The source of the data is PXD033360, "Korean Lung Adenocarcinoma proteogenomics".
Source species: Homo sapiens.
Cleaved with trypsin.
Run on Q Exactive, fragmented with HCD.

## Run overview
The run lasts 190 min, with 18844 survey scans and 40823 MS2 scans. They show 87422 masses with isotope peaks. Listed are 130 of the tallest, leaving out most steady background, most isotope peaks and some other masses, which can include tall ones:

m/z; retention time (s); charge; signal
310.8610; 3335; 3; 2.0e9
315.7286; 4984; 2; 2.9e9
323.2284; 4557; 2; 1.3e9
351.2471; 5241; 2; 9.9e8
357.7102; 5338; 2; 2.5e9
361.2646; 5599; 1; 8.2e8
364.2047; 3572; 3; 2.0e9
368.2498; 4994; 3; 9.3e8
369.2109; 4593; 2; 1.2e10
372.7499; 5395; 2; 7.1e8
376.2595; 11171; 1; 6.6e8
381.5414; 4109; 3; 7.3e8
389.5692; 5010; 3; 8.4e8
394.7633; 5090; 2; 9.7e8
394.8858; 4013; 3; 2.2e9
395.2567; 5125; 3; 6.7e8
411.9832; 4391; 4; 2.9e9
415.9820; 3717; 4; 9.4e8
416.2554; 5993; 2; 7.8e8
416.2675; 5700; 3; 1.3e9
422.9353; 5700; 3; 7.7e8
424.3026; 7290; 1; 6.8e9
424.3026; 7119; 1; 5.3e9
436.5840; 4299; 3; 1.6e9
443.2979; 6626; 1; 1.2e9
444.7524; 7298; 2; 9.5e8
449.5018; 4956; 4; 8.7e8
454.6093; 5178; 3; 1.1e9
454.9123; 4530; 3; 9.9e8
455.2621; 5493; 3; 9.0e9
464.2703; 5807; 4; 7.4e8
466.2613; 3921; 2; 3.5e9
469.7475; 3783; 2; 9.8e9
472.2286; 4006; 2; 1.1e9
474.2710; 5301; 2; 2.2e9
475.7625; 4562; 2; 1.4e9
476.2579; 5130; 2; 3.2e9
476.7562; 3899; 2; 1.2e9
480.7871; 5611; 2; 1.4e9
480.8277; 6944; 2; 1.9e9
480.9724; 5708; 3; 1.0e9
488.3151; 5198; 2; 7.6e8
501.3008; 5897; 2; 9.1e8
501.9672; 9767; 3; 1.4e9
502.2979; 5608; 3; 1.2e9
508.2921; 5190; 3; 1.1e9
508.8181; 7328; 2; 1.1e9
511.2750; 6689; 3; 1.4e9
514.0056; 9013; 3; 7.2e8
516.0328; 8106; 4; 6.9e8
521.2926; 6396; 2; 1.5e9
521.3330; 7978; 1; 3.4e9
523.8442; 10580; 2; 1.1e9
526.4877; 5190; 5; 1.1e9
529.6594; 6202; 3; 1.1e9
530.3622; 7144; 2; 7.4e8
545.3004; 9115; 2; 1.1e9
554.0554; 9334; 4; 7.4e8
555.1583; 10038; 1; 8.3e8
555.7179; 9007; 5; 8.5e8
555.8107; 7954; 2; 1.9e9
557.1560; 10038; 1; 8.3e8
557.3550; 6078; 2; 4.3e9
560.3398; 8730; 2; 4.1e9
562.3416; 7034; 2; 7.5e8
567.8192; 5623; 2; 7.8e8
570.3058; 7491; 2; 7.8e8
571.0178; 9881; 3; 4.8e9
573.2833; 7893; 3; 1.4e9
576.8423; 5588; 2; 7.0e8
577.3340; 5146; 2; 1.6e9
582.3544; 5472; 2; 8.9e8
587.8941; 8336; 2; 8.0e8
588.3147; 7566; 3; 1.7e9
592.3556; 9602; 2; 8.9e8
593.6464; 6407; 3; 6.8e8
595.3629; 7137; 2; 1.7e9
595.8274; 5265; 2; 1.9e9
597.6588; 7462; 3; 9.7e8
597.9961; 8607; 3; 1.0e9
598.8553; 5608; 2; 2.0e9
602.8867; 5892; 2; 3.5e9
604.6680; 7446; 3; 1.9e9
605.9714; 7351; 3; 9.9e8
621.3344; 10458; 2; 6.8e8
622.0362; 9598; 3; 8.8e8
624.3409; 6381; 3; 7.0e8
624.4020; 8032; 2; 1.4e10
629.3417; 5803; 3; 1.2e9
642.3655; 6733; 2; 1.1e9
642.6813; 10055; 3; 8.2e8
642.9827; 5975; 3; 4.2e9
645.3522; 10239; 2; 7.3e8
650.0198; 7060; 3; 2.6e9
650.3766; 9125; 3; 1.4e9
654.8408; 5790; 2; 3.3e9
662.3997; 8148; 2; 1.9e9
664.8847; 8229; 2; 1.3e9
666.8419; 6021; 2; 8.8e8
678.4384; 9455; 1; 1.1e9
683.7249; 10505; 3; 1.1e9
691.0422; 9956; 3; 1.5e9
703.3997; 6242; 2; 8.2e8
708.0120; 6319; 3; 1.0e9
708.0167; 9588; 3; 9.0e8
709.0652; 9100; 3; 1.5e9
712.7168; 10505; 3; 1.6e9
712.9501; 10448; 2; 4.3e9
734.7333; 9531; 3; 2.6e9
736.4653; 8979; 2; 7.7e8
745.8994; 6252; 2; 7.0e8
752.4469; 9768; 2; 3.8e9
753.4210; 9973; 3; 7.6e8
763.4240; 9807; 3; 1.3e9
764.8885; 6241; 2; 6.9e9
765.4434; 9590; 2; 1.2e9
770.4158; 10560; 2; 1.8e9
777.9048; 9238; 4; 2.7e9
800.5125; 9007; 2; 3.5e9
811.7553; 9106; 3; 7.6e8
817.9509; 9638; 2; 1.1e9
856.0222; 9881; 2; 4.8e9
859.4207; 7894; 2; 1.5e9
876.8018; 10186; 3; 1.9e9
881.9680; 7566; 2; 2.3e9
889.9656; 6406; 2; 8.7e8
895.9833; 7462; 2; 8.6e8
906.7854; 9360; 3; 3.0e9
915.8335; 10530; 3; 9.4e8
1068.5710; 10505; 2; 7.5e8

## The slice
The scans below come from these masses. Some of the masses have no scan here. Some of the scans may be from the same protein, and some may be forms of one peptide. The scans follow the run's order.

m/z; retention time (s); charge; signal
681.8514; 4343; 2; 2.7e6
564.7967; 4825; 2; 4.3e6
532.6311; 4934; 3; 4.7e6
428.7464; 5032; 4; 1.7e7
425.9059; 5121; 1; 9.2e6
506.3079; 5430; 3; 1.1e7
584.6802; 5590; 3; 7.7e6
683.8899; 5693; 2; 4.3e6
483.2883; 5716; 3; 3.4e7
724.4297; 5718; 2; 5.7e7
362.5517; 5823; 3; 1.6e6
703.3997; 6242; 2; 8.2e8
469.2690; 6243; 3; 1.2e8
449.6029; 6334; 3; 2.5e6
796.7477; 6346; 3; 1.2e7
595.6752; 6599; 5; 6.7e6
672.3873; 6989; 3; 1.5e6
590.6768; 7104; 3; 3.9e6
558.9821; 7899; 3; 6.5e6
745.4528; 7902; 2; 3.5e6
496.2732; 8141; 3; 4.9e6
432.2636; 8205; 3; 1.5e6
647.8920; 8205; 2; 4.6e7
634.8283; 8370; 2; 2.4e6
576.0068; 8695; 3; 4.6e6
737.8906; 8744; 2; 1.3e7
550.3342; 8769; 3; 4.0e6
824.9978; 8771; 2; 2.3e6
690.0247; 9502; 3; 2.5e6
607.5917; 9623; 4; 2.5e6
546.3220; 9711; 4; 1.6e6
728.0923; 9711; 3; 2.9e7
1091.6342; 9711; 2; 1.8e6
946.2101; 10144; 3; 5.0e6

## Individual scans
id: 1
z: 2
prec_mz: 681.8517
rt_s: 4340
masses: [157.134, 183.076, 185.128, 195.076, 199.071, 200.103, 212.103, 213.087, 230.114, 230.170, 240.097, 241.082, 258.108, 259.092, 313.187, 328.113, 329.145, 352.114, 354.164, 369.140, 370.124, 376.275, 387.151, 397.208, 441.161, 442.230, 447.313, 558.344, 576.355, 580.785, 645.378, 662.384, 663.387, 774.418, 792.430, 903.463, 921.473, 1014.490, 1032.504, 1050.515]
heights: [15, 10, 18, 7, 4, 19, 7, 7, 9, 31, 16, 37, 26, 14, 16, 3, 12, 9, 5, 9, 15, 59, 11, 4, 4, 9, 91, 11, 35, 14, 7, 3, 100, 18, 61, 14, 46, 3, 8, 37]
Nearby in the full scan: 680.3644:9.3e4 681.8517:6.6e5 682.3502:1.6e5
Top hit: LAQEEESEAK[+229.1629]
Assignment confidence: 99%
Also possible: nothing close
Interpreted peaks: 376.275 is y1, 447.313 is y2, 576.355 is y3, 663.387 is y4, 792.430 is y5, 921.473 is y6, 1050.515 is y7, 185.128 is b2, 313.187 is b3, 442.230 is b4, 558.344 is y3-18, 645.378 is y4-18, 774.418 is y5-18, 903.463 is y6-18, 1032.504 is y7-18, 580.785 is y8-18(2+), 157.134 is a2, 200.103 is int(AQ), 230.114 is int(QE-28), 240.097 is int(QE-18), 241.082 is int(EE-18), 258.108 is int(QE), 259.092 is int(EE), 329.145 is int(AQE), 369.140 is int(QEE-18), 387.151 is int(QEE), 230.170 is tag ion

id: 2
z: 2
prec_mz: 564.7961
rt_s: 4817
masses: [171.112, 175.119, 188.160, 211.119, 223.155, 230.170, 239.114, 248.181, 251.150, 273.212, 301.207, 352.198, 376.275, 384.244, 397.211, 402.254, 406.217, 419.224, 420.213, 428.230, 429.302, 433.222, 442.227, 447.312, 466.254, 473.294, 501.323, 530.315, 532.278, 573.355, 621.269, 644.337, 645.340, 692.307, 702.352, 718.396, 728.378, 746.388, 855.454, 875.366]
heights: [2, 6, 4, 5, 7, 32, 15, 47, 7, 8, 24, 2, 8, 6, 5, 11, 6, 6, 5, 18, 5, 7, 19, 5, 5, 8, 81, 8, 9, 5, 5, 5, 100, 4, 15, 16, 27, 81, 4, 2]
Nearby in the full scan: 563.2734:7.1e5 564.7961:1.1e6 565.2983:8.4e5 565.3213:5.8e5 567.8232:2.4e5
Top hit: [+229.1629]-ATAGDTHLGG
Assignment confidence: 99%
Also possible: nothing close
Interpreted peaks: 301.207 is b1, 402.254 is b2, 473.294 is b3, 530.315 is b4, 645.340 is b5, 746.388 is b6, 442.227 is b7(2+), 384.244 is b2-18, 728.378 is b6-18, 433.222 is b7-18(2+), 273.212 is a1, 718.396 is a6, 171.112 is int(LG), 211.119 is int(TH-28), 223.155 is int(HL-28), 239.114 is int(TH), 251.150 is int(HL), 352.198 is int(THL), 230.170 is tag ion

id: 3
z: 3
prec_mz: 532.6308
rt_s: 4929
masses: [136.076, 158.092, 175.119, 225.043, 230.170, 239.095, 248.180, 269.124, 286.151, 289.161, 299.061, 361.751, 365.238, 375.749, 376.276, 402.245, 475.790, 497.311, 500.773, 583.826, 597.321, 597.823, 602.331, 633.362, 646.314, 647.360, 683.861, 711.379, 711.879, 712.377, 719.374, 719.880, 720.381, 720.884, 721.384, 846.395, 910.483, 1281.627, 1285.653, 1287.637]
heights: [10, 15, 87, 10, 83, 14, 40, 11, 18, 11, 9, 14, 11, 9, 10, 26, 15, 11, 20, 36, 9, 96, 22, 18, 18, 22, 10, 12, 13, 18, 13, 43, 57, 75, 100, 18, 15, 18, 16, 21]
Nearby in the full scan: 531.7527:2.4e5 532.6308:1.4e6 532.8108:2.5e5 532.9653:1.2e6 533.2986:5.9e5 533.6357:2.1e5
Top hit: [+229.1629]-YK[+229.1629]AEDEVQR
Assignment confidence: 99%
Also possible: nothing close
Interpreted peaks: 175.119 is y1, 402.245 is y3, 646.314 is y5, 846.395 is y7, 602.331 is y8(2+), 375.749 is b2(2+), 475.790 is b4(2+), 597.823 is b6(2+), 647.360 is b7(2+), 711.379 is b8(2+), 158.092 is y1-17, 286.151 is y2-17, 365.238 is a1, 136.076 is imm(Y), 230.170 is tag ion, 711.879 is b8(2+) 13C, 712.377 is b8(2+) 13C2

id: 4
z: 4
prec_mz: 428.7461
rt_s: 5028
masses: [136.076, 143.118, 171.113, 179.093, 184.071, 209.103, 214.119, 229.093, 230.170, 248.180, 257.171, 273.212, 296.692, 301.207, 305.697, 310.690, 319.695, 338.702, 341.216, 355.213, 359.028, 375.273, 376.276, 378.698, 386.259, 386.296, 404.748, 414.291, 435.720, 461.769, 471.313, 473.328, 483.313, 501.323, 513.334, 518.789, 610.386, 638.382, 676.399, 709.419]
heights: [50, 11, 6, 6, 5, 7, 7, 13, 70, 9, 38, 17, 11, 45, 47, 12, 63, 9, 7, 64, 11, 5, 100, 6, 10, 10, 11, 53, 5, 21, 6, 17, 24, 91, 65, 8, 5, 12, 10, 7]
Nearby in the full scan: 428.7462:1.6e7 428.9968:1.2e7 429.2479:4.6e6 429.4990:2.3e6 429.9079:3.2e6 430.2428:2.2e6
Top hit: [+229.1629]-ALSHAVNNYHK[+229.1629]
Assignment confidence: 99%
Also possible: nothing close
Interpreted peaks: 376.276 is y1, 513.334 is y2, 257.171 is y2(2+), 676.399 is y3, 338.702 is y3(2+), 301.207 is b1, 414.291 is b2, 501.323 is b3, 638.382 is b4, 319.695 is b4(2+), 709.419 is b5, 355.213 is b5(2+), 404.748 is b6(2+), 461.769 is b7(2+), 518.789 is b8(2+), 483.313 is b3-18, 310.690 is b4-18(2+), 273.212 is a1, 386.296 is a2, 473.328 is a3, 610.386 is a4, 143.118 is int(AV-28), 171.113 is int(AV), 209.103 is int(HA), 214.119 is int(VN), 229.093 is int(NN), 136.076 is imm(Y), 230.170 is tag ion

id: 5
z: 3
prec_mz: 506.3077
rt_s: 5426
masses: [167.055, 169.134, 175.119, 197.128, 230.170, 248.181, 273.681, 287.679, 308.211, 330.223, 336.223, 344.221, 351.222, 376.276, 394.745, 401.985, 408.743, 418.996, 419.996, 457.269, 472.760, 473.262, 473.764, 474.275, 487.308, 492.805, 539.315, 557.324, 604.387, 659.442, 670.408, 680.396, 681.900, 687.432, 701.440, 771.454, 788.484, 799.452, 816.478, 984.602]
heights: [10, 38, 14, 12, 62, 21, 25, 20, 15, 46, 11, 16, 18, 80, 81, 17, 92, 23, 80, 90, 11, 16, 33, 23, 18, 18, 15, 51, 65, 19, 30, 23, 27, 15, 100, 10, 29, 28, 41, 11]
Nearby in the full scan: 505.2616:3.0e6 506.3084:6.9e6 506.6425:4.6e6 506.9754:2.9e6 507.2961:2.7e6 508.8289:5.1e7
Top hit: [+229.1629]-RSTLEPVEK[+229.1629]
Assignment confidence: 99%
Also possible: nothing close
Interpreted peaks: 376.276 is y1, 604.387 is y3, 701.440 is y4, 351.222 is y4(2+), 287.679 is b3(2+), 687.432 is b4, 344.221 is b4(2+), 816.478 is b5, 408.743 is b5(2+), 457.269 is b6(2+), 487.308 is y2-18, 557.324 is b3-17, 670.408 is b4-17, 799.452 is b5-17, 659.442 is a4, 788.484 is a5, 169.134 is int(PV-28), 197.128 is int(PV), 230.170 is tag ion

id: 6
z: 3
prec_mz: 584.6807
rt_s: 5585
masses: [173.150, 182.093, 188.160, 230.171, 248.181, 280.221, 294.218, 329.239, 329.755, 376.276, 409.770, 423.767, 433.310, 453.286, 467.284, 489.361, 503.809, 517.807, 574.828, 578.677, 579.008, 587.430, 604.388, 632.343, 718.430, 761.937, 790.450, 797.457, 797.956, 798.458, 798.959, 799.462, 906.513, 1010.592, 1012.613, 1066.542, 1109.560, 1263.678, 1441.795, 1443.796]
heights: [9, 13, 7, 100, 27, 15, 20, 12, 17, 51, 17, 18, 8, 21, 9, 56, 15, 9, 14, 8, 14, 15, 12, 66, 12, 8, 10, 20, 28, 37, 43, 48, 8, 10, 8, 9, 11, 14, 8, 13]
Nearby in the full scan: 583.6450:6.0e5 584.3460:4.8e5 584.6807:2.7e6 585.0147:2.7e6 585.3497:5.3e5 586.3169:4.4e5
Top hit: [+229.1629]-K[+229.1629]VC[+57.0215]STNDLK[+229.1629]
Assignment confidence: 99%
Also possible: nothing close
Interpreted peaks: 376.276 is y1, 489.361 is y2, 604.388 is y3, 718.430 is y4, 906.513 is y6, 1066.542 is y7, 587.430 is b1, 294.218 is b1(2+), 423.767 is b3(2+), 467.284 is b4(2+), 517.807 is b5(2+), 574.828 is b6(2+), 1263.678 is b7, 632.343 is b7(2+), 578.677 is p-18(3+), 579.008 is p-17(3+), 230.171 is tag ion

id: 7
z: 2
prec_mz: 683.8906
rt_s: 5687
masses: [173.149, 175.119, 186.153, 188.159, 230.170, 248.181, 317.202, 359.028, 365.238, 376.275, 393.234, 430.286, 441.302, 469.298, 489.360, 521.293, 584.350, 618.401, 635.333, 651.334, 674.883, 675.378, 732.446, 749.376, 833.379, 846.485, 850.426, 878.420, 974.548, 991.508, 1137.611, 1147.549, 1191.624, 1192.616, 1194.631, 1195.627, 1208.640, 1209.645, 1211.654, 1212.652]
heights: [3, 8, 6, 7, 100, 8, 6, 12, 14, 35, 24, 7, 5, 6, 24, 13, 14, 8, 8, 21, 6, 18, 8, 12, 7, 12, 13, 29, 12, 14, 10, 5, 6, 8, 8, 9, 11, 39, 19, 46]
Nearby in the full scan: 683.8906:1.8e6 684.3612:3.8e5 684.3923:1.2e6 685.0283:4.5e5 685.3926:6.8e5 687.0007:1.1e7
Top hit: [+229.1629]-YQNNEIK[+229.1629]
Assignment confidence: 99%
Also possible: nothing close
Interpreted peaks: 376.275 is y1, 489.360 is y2, 618.401 is y3, 732.446 is y4, 846.485 is y5, 974.548 is y6, 393.234 is b1, 521.293 is b2, 635.333 is b3, 749.376 is b4, 878.420 is b5, 991.508 is b6, 365.238 is a1, 850.426 is a5, 674.883 is p-18(2+), 675.378 is p-17(2+), 230.170 is tag ion

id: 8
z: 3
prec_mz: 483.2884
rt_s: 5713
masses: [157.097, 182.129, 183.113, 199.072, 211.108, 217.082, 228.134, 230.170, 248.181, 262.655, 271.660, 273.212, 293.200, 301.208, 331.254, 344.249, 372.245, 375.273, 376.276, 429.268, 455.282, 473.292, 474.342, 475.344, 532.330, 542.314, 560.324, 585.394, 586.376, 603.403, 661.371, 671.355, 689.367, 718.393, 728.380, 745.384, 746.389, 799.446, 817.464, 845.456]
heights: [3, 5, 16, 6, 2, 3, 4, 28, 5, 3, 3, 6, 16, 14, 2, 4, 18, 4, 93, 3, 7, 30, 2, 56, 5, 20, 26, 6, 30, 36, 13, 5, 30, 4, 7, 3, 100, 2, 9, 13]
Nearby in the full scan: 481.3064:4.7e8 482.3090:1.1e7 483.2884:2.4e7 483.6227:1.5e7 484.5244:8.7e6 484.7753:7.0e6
Top hit: [+229.1629]-AATSEGVQVK[+229.1629]
Assignment confidence: 99%
Also possible: nothing close
Interpreted peaks: 376.276 is y1, 475.344 is y2, 603.403 is y3, 301.208 is b1, 372.245 is b2, 473.292 is b3, 560.324 is b4, 689.367 is b5, 746.389 is b6, 845.456 is b7, 585.394 is y3-18, 586.376 is y3-17, 455.282 is b3-18, 542.314 is b4-18, 671.355 is b5-18, 728.380 is b6-18, 273.212 is a1, 344.249 is a2, 532.330 is a4, 661.371 is a5, 718.393 is a6, 817.464 is a7, 157.097 is int(GV), 199.072 is int(SE-18), 217.082 is int(SE), 228.134 is int(VQ), 230.170 is tag ion

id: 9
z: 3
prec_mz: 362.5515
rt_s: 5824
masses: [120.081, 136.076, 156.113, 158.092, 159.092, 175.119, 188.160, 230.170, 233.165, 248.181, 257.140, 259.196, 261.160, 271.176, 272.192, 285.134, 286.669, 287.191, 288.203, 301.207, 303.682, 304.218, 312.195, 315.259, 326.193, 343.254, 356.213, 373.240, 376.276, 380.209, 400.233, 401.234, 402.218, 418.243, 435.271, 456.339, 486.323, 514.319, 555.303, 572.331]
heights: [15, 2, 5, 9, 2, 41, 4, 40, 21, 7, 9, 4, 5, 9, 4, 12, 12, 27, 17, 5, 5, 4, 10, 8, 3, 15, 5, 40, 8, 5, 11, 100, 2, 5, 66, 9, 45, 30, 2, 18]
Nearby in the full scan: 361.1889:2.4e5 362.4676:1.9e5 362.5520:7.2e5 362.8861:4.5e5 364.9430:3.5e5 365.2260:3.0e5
Top hit: [+229.1629]-GNLHFIR
Assignment confidence: 99%
Also possible: nothing close
Interpreted peaks: 175.119 is y1, 288.203 is y2, 435.271 is y3, 572.331 is y4, 286.669 is y4(2+), 400.233 is y6(2+), 287.191 is b1, 401.234 is b2, 514.319 is b3, 326.193 is b4(2+), 158.092 is y1-17, 271.176 is y2-17, 418.243 is y3-17, 555.303 is y4-17, 259.196 is a1, 373.240 is a2, 486.323 is a3, 233.165 is int(FI-28), 257.140 is int(HF-28), 261.160 is int(FI), 285.134 is int(HF), 120.081 is imm(F), 230.170 is tag ion

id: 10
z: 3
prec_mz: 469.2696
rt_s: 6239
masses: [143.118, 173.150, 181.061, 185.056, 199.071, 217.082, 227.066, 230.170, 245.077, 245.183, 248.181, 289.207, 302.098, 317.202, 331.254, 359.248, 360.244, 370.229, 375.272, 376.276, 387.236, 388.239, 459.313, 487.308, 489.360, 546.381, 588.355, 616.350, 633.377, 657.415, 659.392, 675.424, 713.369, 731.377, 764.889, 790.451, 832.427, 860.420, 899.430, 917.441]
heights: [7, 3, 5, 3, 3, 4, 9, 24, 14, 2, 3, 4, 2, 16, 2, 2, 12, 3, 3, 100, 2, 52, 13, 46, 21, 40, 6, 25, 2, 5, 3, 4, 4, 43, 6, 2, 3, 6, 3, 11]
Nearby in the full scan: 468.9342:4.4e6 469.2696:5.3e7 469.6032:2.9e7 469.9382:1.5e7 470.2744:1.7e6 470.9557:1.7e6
Top hit: [+229.1629]-SAVEDEGLK[+229.1629]
Assignment confidence: 99%
Also possible: nothing close
Interpreted peaks: 376.276 is y1, 489.360 is y2, 245.183 is y2(2+), 546.381 is y3, 675.424 is y4, 790.451 is y5, 317.202 is b1, 388.239 is b2, 487.308 is b3, 616.350 is b4, 731.377 is b5, 860.420 is b6, 917.441 is b7, 359.248 is y1-17, 657.415 is y4-18, 370.229 is b2-18, 713.369 is b5-18, 899.430 is b7-18, 289.207 is a1, 360.244 is a2, 459.313 is a3, 588.355 is a4, 832.427 is a6, 217.082 is int(ED-28), 227.066 is int(ED-18), 245.077 is int(ED), 302.098 is int(DEG), 230.170 is tag ion

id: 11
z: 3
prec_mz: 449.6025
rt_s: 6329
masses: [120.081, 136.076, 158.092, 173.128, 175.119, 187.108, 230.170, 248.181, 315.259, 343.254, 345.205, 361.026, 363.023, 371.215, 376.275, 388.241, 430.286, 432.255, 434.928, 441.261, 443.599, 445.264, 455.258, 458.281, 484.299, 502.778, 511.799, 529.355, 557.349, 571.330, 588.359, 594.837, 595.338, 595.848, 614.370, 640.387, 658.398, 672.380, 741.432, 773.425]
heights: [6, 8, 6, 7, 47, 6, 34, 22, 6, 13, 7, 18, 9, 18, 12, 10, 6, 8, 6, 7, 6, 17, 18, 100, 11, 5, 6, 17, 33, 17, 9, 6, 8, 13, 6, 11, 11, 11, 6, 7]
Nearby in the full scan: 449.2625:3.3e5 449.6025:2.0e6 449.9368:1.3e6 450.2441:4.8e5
Top hit: [+229.1629]-LDVTTSIGRR
Assignment confidence: 99%
Also possible: nothing close
Interpreted peaks: 175.119 is y1, 388.241 is y3, 588.359 is y5, 345.205 is y6(2+), 445.264 is y8(2+), 502.778 is y9(2+), 343.254 is b1, 458.281 is b2, 557.349 is b3, 658.398 is b4, 158.092 is y1-17, 371.215 is y3-17, 484.299 is y4-17, 571.330 is y5-17, 672.380 is y6-17, 773.425 is y7-17, 640.387 is b4-18, 741.432 is b5-18, 315.259 is a1, 430.286 is a2, 529.355 is a3, 443.599 is p-18(3+), 230.170 is tag ion

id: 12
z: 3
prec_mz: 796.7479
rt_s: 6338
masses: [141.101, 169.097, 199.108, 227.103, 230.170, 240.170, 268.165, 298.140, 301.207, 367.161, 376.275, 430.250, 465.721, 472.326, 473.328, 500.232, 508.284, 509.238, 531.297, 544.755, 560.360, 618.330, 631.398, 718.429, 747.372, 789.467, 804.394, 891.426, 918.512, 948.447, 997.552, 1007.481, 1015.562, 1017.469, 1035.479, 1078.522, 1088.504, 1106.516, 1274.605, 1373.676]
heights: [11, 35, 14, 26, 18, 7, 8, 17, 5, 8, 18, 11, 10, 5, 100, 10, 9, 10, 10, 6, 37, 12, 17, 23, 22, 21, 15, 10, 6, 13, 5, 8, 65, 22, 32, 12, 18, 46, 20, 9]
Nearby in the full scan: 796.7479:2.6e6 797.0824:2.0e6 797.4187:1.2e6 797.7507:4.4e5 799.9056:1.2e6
Top hit: [+229.1629]-AETSEGSGSAPAVPEASASPK[+229.1629]
Assignment confidence: 99%
Also possible: nothing close
Interpreted peaks: 376.275 is y1, 473.328 is y2, 560.360 is y3, 631.398 is y4, 718.429 is y5, 789.467 is y6, 918.512 is y7, 1015.562 is y8, 508.284 is y8(2+), 301.207 is b1, 430.250 is b2, 531.297 is b3, 618.330 is b4, 747.372 is b5, 804.394 is b6, 891.426 is b7, 948.447 is b8, 1035.479 is b9, 1106.516 is b10, 1274.605 is b12, 1373.676 is b13, 997.552 is y8-18, 1017.469 is b9-18, 1088.504 is b10-18, 1007.481 is a9, 1078.522 is a10, 141.101 is int(AP-28), 169.097 is int(AP), 199.108 is int(PE-28), 227.103 is int(PE), 268.165 is int(PAV), 298.140 is int(PEA), 230.170 is tag ion

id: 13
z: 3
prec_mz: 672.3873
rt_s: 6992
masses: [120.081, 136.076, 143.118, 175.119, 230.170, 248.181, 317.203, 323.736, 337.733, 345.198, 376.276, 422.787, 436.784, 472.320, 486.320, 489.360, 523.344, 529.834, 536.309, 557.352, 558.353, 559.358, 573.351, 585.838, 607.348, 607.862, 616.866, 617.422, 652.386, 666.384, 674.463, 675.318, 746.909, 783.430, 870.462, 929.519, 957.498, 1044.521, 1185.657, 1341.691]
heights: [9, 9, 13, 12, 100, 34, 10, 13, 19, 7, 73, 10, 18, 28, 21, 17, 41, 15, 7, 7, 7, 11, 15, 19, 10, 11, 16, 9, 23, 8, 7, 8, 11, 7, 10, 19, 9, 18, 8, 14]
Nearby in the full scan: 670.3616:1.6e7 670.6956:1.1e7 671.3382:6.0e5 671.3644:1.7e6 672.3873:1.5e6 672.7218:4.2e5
Top hit: [+229.1629]-SK[+229.1629]PTVSSSMEFK[+229.1629]
Assignment confidence: 99%
Also possible: nothing close
Interpreted peaks: 376.276 is y1, 523.344 is y2, 652.386 is y3, 783.430 is y4, 870.462 is y5, 957.498 is y6, 1044.521 is y7, 1341.691 is y10, 317.203 is b1, 674.463 is b2, 337.733 is b2(2+), 436.784 is b4(2+), 486.320 is b5(2+), 529.834 is b6(2+), 573.351 is b7(2+), 616.866 is b8(2+), 746.909 is b10(2+), 607.862 is b8-18(2+), 666.384 is p-18(3+), 120.081 is imm(F), 230.170 is tag ion

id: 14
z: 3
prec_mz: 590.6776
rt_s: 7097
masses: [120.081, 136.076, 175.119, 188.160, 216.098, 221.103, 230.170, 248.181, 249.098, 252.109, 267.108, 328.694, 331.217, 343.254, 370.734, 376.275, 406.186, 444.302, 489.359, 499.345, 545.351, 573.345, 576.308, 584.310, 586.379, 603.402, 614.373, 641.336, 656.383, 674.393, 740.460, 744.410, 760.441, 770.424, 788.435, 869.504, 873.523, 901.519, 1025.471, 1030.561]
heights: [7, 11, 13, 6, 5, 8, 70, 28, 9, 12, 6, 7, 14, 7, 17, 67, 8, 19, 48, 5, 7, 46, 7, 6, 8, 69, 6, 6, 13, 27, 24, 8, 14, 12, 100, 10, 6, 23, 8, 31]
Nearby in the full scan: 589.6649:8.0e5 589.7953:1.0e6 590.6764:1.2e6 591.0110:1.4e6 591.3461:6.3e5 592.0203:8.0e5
Top hit: [+229.1629]-TLETNIEHNLK[+229.1629]
Assignment confidence: 99%
Also possible: nothing close
Interpreted peaks: 376.275 is y1, 489.359 is y2, 603.402 is y3, 740.460 is y4, 370.734 is y4(2+), 869.504 is y5, 331.217 is b1, 444.302 is b2, 573.345 is b3, 674.393 is b4, 788.435 is b5, 901.519 is b6, 1030.561 is b7, 584.310 is b8(2+), 641.336 is b9(2+), 586.379 is y3-17, 656.383 is b4-18, 770.424 is b5-18, 545.351 is a3, 760.441 is a5, 873.523 is a6, 216.098 is int(TN), 249.098 is int(EH-18), 252.109 is int(HN), 267.108 is int(EH), 230.170 is tag ion

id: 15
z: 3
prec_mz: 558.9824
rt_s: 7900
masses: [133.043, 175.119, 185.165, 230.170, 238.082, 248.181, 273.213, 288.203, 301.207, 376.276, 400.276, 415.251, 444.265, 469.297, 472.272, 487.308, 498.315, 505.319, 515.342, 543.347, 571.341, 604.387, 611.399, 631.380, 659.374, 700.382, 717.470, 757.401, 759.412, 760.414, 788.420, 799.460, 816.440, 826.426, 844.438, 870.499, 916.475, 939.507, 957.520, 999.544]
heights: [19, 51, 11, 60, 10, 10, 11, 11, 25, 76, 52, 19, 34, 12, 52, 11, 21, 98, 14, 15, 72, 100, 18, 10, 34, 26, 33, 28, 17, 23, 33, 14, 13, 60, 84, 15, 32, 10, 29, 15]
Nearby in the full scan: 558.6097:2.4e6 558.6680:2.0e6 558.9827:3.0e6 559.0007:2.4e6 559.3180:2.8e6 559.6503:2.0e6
Top hit: [+229.1629]-AVC[+57.0215]VEAGMIALRR
Assignment confidence: 99%
Also possible: nothing close
Interpreted peaks: 175.119 is y1, 515.342 is y4, 444.265 is y8(2+), 301.207 is b1, 400.276 is b2, 659.374 is b4, 788.420 is b5, 916.475 is b7, 498.315 is y4-17, 611.399 is y5-17, 799.460 is y7-17, 870.499 is y8-17, 999.544 is y9-17, 273.213 is a1, 631.380 is a4, 133.043 is imm(C(cam)), 230.170 is tag ion
Likely also present: [+229.1629]-NAGVEGSLIVEK[+229.1629]/3 at m/z 558.67, with 376.276 is y1, 415.251 is b2, 472.272 is b3, 505.319 is y2, 571.341 is b4, 604.387 is y3, 700.382 is b5, 717.470 is y4, 757.401 is b6, 844.438 is b7, 957.520 is b8

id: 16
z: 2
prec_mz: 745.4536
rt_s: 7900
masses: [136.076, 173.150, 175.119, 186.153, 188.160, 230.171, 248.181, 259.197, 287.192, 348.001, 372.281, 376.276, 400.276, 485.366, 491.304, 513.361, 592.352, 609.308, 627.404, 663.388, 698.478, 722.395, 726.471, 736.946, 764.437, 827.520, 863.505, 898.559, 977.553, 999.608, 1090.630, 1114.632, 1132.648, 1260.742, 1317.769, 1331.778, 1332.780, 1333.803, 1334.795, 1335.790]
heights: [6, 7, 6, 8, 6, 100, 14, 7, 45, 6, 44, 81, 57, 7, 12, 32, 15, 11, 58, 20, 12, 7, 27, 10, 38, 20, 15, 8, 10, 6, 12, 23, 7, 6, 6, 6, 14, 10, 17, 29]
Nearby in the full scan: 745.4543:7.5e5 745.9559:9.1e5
Top hit: [+229.1629]-GILNVTATDK[+229.1629]
Assignment confidence: 99%
Also possible: nothing close
Interpreted peaks: 376.276 is y1, 491.304 is y2, 592.352 is y3, 663.388 is y4, 764.437 is y5, 863.505 is y6, 977.553 is y7, 1090.630 is y8, 287.192 is b1, 400.276 is b2, 513.361 is b3, 627.404 is b4, 726.471 is b5, 827.520 is b6, 898.559 is b7, 999.608 is b8, 1114.632 is b9, 259.197 is a1, 372.281 is a2, 485.366 is a3, 698.478 is a5, 736.946 is p-17(2+), 230.171 is tag ion

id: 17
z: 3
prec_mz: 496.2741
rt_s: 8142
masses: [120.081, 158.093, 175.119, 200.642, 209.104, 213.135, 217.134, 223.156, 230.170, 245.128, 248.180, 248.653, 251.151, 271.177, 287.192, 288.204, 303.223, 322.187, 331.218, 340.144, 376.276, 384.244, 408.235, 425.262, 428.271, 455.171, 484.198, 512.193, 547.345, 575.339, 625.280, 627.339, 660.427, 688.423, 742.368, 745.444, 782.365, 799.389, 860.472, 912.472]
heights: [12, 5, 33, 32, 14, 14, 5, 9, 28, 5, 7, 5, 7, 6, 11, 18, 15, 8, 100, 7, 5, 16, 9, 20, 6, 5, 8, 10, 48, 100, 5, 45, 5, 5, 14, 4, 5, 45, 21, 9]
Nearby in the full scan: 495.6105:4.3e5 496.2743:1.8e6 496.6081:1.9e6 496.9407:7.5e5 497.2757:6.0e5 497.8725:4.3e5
Top hit: [+229.1629]-TPFLGDMAHIR
Assignment confidence: 99%
Also possible: nothing close
Interpreted peaks: 175.119 is y1, 288.204 is y2, 425.262 is y3, 213.135 is y3(2+), 248.653 is y4(2+), 627.339 is y5, 742.368 is y6, 799.389 is y7, 912.472 is y8, 331.218 is b1, 428.271 is b2, 575.339 is b3, 688.423 is b4, 745.444 is b5, 860.472 is b6, 158.093 is y1-17, 271.177 is y2-17, 408.235 is y3-17, 782.365 is y7-17, 303.223 is a1, 547.345 is a3, 660.427 is a4, 209.104 is int(AH), 217.134 is int(PF-28), 223.156 is int(HI-28), 245.128 is int(PF), 251.151 is int(HI), 322.187 is int(AHI), 340.144 is int(MAH), 455.171 is int(DMAH), 120.081 is imm(F), 230.170 is tag ion

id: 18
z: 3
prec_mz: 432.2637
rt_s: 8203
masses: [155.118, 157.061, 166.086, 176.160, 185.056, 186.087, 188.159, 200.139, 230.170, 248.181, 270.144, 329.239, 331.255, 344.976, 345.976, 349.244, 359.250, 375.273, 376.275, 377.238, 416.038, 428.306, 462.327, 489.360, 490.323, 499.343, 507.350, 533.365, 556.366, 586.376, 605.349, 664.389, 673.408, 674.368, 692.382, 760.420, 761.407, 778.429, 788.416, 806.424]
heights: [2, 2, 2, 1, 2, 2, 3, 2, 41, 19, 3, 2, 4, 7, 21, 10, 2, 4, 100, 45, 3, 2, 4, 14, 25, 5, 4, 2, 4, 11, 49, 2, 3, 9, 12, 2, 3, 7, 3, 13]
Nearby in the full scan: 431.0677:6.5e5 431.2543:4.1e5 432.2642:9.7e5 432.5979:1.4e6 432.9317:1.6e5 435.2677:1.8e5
Top hit: [+229.1629]-FLDSNIK[+229.1629]
Assignment confidence: 99%
Also possible: nothing close
Interpreted peaks: 376.275 is y1, 489.360 is y2, 377.238 is b1, 490.323 is b2, 605.349 is b3, 692.382 is b4, 806.424 is b5, 359.250 is y1-17, 586.376 is y3-17, 673.408 is y4-17, 674.368 is b4-18, 788.416 is b5-18, 349.244 is a1, 462.327 is a2, 664.389 is a4, 778.429 is a5, 230.170 is tag ion

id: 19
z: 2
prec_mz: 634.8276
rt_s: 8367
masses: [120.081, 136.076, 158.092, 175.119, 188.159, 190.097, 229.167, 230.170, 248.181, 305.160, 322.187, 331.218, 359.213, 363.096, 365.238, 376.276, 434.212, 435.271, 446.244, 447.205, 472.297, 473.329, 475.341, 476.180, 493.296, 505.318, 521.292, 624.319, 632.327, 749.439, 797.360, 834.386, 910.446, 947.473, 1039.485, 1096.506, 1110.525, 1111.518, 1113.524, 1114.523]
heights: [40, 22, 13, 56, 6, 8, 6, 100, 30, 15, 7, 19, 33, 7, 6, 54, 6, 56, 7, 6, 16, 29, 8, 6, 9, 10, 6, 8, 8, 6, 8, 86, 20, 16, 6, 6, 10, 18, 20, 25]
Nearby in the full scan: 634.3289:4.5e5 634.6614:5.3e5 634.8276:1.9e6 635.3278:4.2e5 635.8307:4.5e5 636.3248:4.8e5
Top hit: [+229.1629]-ELC[+57.0215]SDLFR
Assignment confidence: 99%
Also possible: nothing close
Interpreted peaks: 175.119 is y1, 322.187 is y2, 435.271 is y3, 797.360 is y6, 910.446 is y7, 359.213 is b1, 472.297 is b2, 632.327 is b3, 834.386 is b5, 947.473 is b6, 158.092 is y1-17, 305.160 is y2-17, 331.218 is a1, 363.096 is int(C[+57.0215]SD), 476.180 is int(LC[+57.0215]SD), 120.081 is imm(F), 230.170 is tag ion

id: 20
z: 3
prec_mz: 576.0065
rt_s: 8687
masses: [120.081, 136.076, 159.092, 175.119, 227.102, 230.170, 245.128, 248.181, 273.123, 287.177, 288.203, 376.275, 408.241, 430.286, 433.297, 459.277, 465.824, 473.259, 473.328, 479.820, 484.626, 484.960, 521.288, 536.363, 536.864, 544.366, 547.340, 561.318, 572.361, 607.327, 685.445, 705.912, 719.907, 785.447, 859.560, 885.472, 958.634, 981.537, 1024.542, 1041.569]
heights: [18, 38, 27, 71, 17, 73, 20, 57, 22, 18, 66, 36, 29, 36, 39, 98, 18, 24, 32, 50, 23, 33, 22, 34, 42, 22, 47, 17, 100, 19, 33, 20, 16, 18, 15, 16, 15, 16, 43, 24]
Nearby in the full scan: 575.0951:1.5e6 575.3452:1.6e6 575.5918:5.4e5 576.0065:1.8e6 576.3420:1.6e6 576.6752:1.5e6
Top hit: [+229.1629]-TGAIIPELEREIR
Assignment confidence: 99%
Also possible: nothing close
Interpreted peaks: 175.119 is y1, 288.203 is y2, 287.177 is y4(2+), 408.241 is y6(2+), 1041.569 is y8, 521.288 is y8(2+), 459.277 is b3, 572.361 is b4, 685.445 is b5, 719.907 is b11(2+), 1024.542 is y8-17, 544.366 is a4, 230.170 is tag ion

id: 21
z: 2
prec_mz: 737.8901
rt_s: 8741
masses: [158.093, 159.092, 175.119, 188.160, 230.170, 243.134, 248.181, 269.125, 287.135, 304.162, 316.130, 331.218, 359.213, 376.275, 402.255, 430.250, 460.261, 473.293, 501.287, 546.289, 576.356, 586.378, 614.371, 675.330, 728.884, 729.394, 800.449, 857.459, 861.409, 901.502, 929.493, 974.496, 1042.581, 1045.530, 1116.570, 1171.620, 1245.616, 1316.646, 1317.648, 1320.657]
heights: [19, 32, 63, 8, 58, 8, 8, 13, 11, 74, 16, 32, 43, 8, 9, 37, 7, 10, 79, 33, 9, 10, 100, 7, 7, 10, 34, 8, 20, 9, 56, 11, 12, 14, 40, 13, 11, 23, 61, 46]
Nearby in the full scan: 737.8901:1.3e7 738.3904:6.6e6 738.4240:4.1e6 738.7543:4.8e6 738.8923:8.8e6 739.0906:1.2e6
Top hit: [+229.1629]-EAAIWELEER
Assignment confidence: 99%
Also possible: nothing close
Interpreted peaks: 175.119 is y1, 304.162 is y2, 546.289 is y4, 675.330 is y5, 861.409 is y6, 974.496 is y7, 1045.530 is y8, 1116.570 is y9, 359.213 is b1, 430.250 is b2, 501.287 is b3, 614.371 is b4, 800.449 is b5, 929.493 is b6, 1042.581 is b7, 1171.620 is b8, 158.093 is y1-17, 287.135 is y2-17, 331.218 is a1, 402.255 is a2, 473.293 is a3, 586.378 is a4, 901.502 is a6, 728.884 is p-18(2+), 243.134 is int(EL), 316.130 is int(WE), 159.092 is imm(W), 230.170 is tag ion

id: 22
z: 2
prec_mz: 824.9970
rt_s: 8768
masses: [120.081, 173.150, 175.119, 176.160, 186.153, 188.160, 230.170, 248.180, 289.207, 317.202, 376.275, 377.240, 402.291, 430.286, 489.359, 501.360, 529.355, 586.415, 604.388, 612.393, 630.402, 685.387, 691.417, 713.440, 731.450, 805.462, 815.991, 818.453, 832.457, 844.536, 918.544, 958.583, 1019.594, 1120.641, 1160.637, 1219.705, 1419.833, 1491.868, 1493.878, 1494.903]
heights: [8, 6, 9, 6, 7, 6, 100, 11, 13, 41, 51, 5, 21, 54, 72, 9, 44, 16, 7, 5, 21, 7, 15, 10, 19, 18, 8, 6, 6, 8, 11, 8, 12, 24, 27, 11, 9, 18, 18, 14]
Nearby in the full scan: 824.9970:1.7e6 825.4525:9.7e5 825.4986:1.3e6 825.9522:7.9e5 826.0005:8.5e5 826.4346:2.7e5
Top hit: [+229.1629]-SLVTTLNSDLK[+229.1629]
Assignment confidence: 99%
Also possible: nothing close
Interpreted peaks: 376.275 is y1, 489.359 is y2, 604.388 is y3, 691.417 is y4, 805.462 is y5, 918.544 is y6, 1019.594 is y7, 1120.641 is y8, 1219.705 is y9, 317.202 is b1, 430.286 is b2, 529.355 is b3, 630.402 is b4, 731.450 is b5, 844.536 is b6, 958.583 is b7, 1160.637 is b9, 612.393 is b4-18, 713.440 is b5-18, 289.207 is a1, 402.291 is a2, 501.360 is a3, 815.991 is p-18(2+), 230.170 is tag ion

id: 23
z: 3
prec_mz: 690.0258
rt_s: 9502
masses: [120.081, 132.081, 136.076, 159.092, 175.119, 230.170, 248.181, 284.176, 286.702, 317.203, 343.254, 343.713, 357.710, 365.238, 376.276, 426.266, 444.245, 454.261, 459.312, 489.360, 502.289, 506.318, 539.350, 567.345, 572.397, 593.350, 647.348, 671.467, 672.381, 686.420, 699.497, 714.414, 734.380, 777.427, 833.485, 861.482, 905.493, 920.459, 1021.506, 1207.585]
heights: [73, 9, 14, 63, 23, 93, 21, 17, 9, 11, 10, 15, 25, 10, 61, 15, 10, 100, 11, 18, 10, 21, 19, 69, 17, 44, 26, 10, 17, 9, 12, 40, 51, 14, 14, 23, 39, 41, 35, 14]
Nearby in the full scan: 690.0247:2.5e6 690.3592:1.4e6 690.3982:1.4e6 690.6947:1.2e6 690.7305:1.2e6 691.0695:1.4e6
Top hit: [+229.1629]-SHIFFWTWSGNSLTR
Assignment confidence: 99%
Also possible: nothing close
Interpreted peaks: 175.119 is y1, 647.348 is y6, 734.380 is y7, 920.459 is y8, 1021.506 is y9, 1207.585 is y10, 317.203 is b1, 454.261 is b2, 567.345 is b3, 284.176 is b3(2+), 714.414 is b4, 357.710 is b4(2+), 861.482 is b5, 426.266 is a2, 539.350 is a3, 686.420 is a4, 833.485 is a5, 120.081 is imm(F), 159.092 is imm(W), 230.170 is tag ion

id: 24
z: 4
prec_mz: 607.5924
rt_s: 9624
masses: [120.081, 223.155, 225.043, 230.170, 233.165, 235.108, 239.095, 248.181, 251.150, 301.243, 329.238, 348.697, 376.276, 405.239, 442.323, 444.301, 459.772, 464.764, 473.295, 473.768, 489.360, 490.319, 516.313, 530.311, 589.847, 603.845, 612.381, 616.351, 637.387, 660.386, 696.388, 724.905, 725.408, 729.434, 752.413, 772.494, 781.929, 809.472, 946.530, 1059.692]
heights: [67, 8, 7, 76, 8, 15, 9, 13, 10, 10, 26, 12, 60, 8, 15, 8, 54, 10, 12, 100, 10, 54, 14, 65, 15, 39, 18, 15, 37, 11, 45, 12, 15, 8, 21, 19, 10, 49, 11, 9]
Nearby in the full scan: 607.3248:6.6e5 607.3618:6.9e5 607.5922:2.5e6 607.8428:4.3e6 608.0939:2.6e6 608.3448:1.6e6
Top hit: [+229.1629]-TIHDLHLFIENIDFNK[+229.1629]
Assignment confidence: 99%
Also possible: nothing close
Interpreted peaks: 376.276 is y1, 490.319 is y2, 637.387 is y3, 752.413 is y4, 444.301 is b2, 696.388 is b4, 348.697 is b4(2+), 809.472 is b5, 405.239 is b5(2+), 946.530 is b6, 473.768 is b6(2+), 530.311 is b7(2+), 603.845 is b8(2+), 660.386 is b9(2+), 724.905 is b10(2+), 781.929 is b11(2+), 473.295 is y2-17, 464.764 is b6-18(2+), 223.155 is int(IH-28), 251.150 is int(IH), 120.081 is imm(F), 230.170 is tag ion, 725.408 is b10(2+) 13C

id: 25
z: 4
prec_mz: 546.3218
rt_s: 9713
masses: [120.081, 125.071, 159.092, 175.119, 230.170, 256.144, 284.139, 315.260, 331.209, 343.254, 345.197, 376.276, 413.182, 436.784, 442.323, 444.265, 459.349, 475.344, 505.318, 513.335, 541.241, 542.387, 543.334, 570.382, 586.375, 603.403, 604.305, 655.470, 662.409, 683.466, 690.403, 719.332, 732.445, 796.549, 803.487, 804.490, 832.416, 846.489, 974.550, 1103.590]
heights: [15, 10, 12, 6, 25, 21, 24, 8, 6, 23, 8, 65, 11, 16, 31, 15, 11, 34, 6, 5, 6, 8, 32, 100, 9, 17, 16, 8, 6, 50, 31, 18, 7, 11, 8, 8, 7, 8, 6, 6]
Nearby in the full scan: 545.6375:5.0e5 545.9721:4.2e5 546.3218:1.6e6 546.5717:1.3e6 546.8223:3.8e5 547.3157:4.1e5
Top hit: [+229.1629]-IVQILPWEQNEQVK[+229.1629]
Assignment confidence: 99%
Also possible: nothing close
Interpreted peaks: 376.276 is y1, 475.344 is y2, 603.403 is y3, 732.445 is y4, 846.489 is y5, 974.550 is y6, 1103.590 is y7, 343.254 is b1, 442.323 is b2, 570.382 is b3, 683.466 is b4, 796.549 is b5, 586.375 is y3-17, 315.260 is a1, 542.387 is a3, 655.470 is a4, 256.144 is int(PW-28), 284.139 is int(PW), 413.182 is int(PWE), 541.241 is int(PWEQ), 159.092 is imm(W), 230.170 is tag ion

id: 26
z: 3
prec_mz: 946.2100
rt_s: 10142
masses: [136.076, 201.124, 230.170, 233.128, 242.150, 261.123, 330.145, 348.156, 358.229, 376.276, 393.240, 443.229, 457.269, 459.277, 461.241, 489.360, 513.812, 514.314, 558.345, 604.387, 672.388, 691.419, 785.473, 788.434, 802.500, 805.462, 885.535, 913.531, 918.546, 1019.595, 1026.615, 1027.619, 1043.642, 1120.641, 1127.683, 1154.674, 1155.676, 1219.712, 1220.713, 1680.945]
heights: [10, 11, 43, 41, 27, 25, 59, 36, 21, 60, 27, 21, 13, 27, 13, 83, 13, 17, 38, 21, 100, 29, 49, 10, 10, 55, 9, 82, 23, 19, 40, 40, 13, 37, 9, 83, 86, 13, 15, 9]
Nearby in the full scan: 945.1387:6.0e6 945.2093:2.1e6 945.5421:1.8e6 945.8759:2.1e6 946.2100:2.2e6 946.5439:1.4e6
Top hit: [+229.1629]-QTVNLQLQPYSLVTTLNSDLK[+229.1629] as its M+3 isotope
Assignment confidence: 99%
Also possible: nothing close
Interpreted peaks: 376.276 is y1, 489.360 is y2, 604.387 is y3, 691.419 is y4, 805.462 is y5, 918.546 is y6, 1019.595 is y7, 1120.641 is y8, 1219.712 is y9, 358.229 is b1, 459.277 is b2, 558.345 is b3, 672.388 is b4, 785.473 is b5, 913.531 is b6, 1026.615 is b7, 1154.674 is b8, 788.434 is y5-17, 885.535 is a6, 201.124 is int(TV), 233.128 is int(PY-28), 242.150 is int(LQ), 261.123 is int(PY), 330.145 is int(PYS-18), 348.156 is int(PYS), 461.241 is int(PYSL), 136.076 is imm(Y), 230.170 is tag ion, 1027.619 is b7 13C, 1155.676 is b8 13C, 1220.713 is y9 13C

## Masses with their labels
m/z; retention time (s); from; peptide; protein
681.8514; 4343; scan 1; LAQEEESEAK[+229.1629]; PES1
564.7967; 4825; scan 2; [+229.1629]-ATAGDTHLGG; HSPA1A (or a close relative)
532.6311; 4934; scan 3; [+229.1629]-YK[+229.1629]AEDEVQR; HSPA1A (or a close relative)
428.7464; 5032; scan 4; [+229.1629]-ALSHAVNNYHK[+229.1629]; APOB
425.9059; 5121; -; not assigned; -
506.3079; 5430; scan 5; [+229.1629]-RSTLEPVEK[+229.1629]; HSPA1A (or a close relative)
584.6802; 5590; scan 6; [+229.1629]-K[+229.1629]VC[+57.0215]STNDLK[+229.1629]; PARP1
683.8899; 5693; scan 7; [+229.1629]-YQNNEIK[+229.1629]; APOB
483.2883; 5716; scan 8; [+229.1629]-AATSEGVQVK[+229.1629]; MECP2 (or a close relative)
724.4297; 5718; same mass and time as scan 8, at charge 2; [+229.1629]-AATSEGVQVK[+229.1629]; MECP2 (or a close relative)
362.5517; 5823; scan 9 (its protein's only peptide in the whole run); [+229.1629]-GNLHFIR; PANK2 (or a close relative) (rests on one peptide)
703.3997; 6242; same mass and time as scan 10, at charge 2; [+229.1629]-SAVEDEGLK[+229.1629]; HSPA1A
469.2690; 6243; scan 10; [+229.1629]-SAVEDEGLK[+229.1629]; HSPA1A
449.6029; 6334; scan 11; [+229.1629]-LDVTTSIGRR; APOB
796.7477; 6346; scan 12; [+229.1629]-AETSEGSGSAPAVPEASASPK[+229.1629]; MECP2 (or a close relative)
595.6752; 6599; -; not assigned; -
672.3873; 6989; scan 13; [+229.1629]-SK[+229.1629]PTVSSSMEFK[+229.1629]; APOB
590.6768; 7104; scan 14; [+229.1629]-TLETNIEHNLK[+229.1629]; SLK
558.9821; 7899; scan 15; [+229.1629]-AVC[+57.0215]VEAGMIALRR; PSMC3
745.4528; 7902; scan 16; [+229.1629]-GILNVTATDK[+229.1629]; HSPA1A (or a close relative)
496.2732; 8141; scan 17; [+229.1629]-TPFLGDMAHIR; NT5DC2
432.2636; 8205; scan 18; [+229.1629]-FLDSNIK[+229.1629]; APOB
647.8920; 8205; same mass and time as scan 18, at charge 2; [+229.1629]-FLDSNIK[+229.1629]; APOB
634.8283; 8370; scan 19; [+229.1629]-ELC[+57.0215]SDLFR; HSPA1A (or a close relative)
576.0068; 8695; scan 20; [+229.1629]-TGAIIPELEREIR; NT5DC2
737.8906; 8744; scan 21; [+229.1629]-EAAIWELEER; SLK
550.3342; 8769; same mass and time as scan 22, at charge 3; [+229.1629]-SLVTTLNSDLK[+229.1629]; APOB
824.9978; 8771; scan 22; [+229.1629]-SLVTTLNSDLK[+229.1629]; APOB
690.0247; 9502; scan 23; [+229.1629]-SHIFFWTWSGNSLTR; EML4
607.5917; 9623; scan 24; [+229.1629]-TIHDLHLFIENIDFNK[+229.1629]; APOB
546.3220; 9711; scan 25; [+229.1629]-IVQILPWEQNEQVK[+229.1629]; APOB
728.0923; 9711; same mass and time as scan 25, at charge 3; [+229.1629]-IVQILPWEQNEQVK[+229.1629]; APOB
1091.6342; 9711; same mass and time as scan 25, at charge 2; [+229.1629]-IVQILPWEQNEQVK[+229.1629]; APOB
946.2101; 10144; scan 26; [+229.1629]-QTVNLQLQPYSLVTTLNSDLK[+229.1629] as its M+3 isotope; APOB

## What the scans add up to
- Scans 2, 3, 5, 10, 16 and 19: 6 peptides of Heat shock 70 kDa protein 1A (HSPA1A, P0DMV8). These scans cover residues 221-230, 304-319, 484-493, 525-533 and 551-559 of its 641 residues. 5 of the peptides could also come from a close relative.
- Scans 4, 7, 11, 13, 18, 22, 24, 25 and 26: 9 peptides of Apolipoprotein B-100 (APOB, P04114). These scans cover residues 444-454, 577-590, 1430-1436, 1782-1802, 1831-1837, 2225-2240, 3450-3461 and 3690-3699 of its 4563 residues.
- Scans 8 and 12: 2 peptides of Isoform B of Methyl-CpG-binding protein 2 (MECP2, P51608-2). These scans cover residues 74-94 and 213-222 of its 498 residues. Each could also come from a close relative.
- Scans 14 and 21: 2 peptides of STE20-like serine/threonine-protein kinase (SLK, Q9H2G2). These scans cover residues 458-468 and 1005-1014 of its 1235 residues.
- Scans 17 and 20: 2 peptides of 5'-nucleotidase domain-containing protein 2 (NT5DC2, Q9H857). These scans cover residues 375-387 and 510-520 of its 520 residues.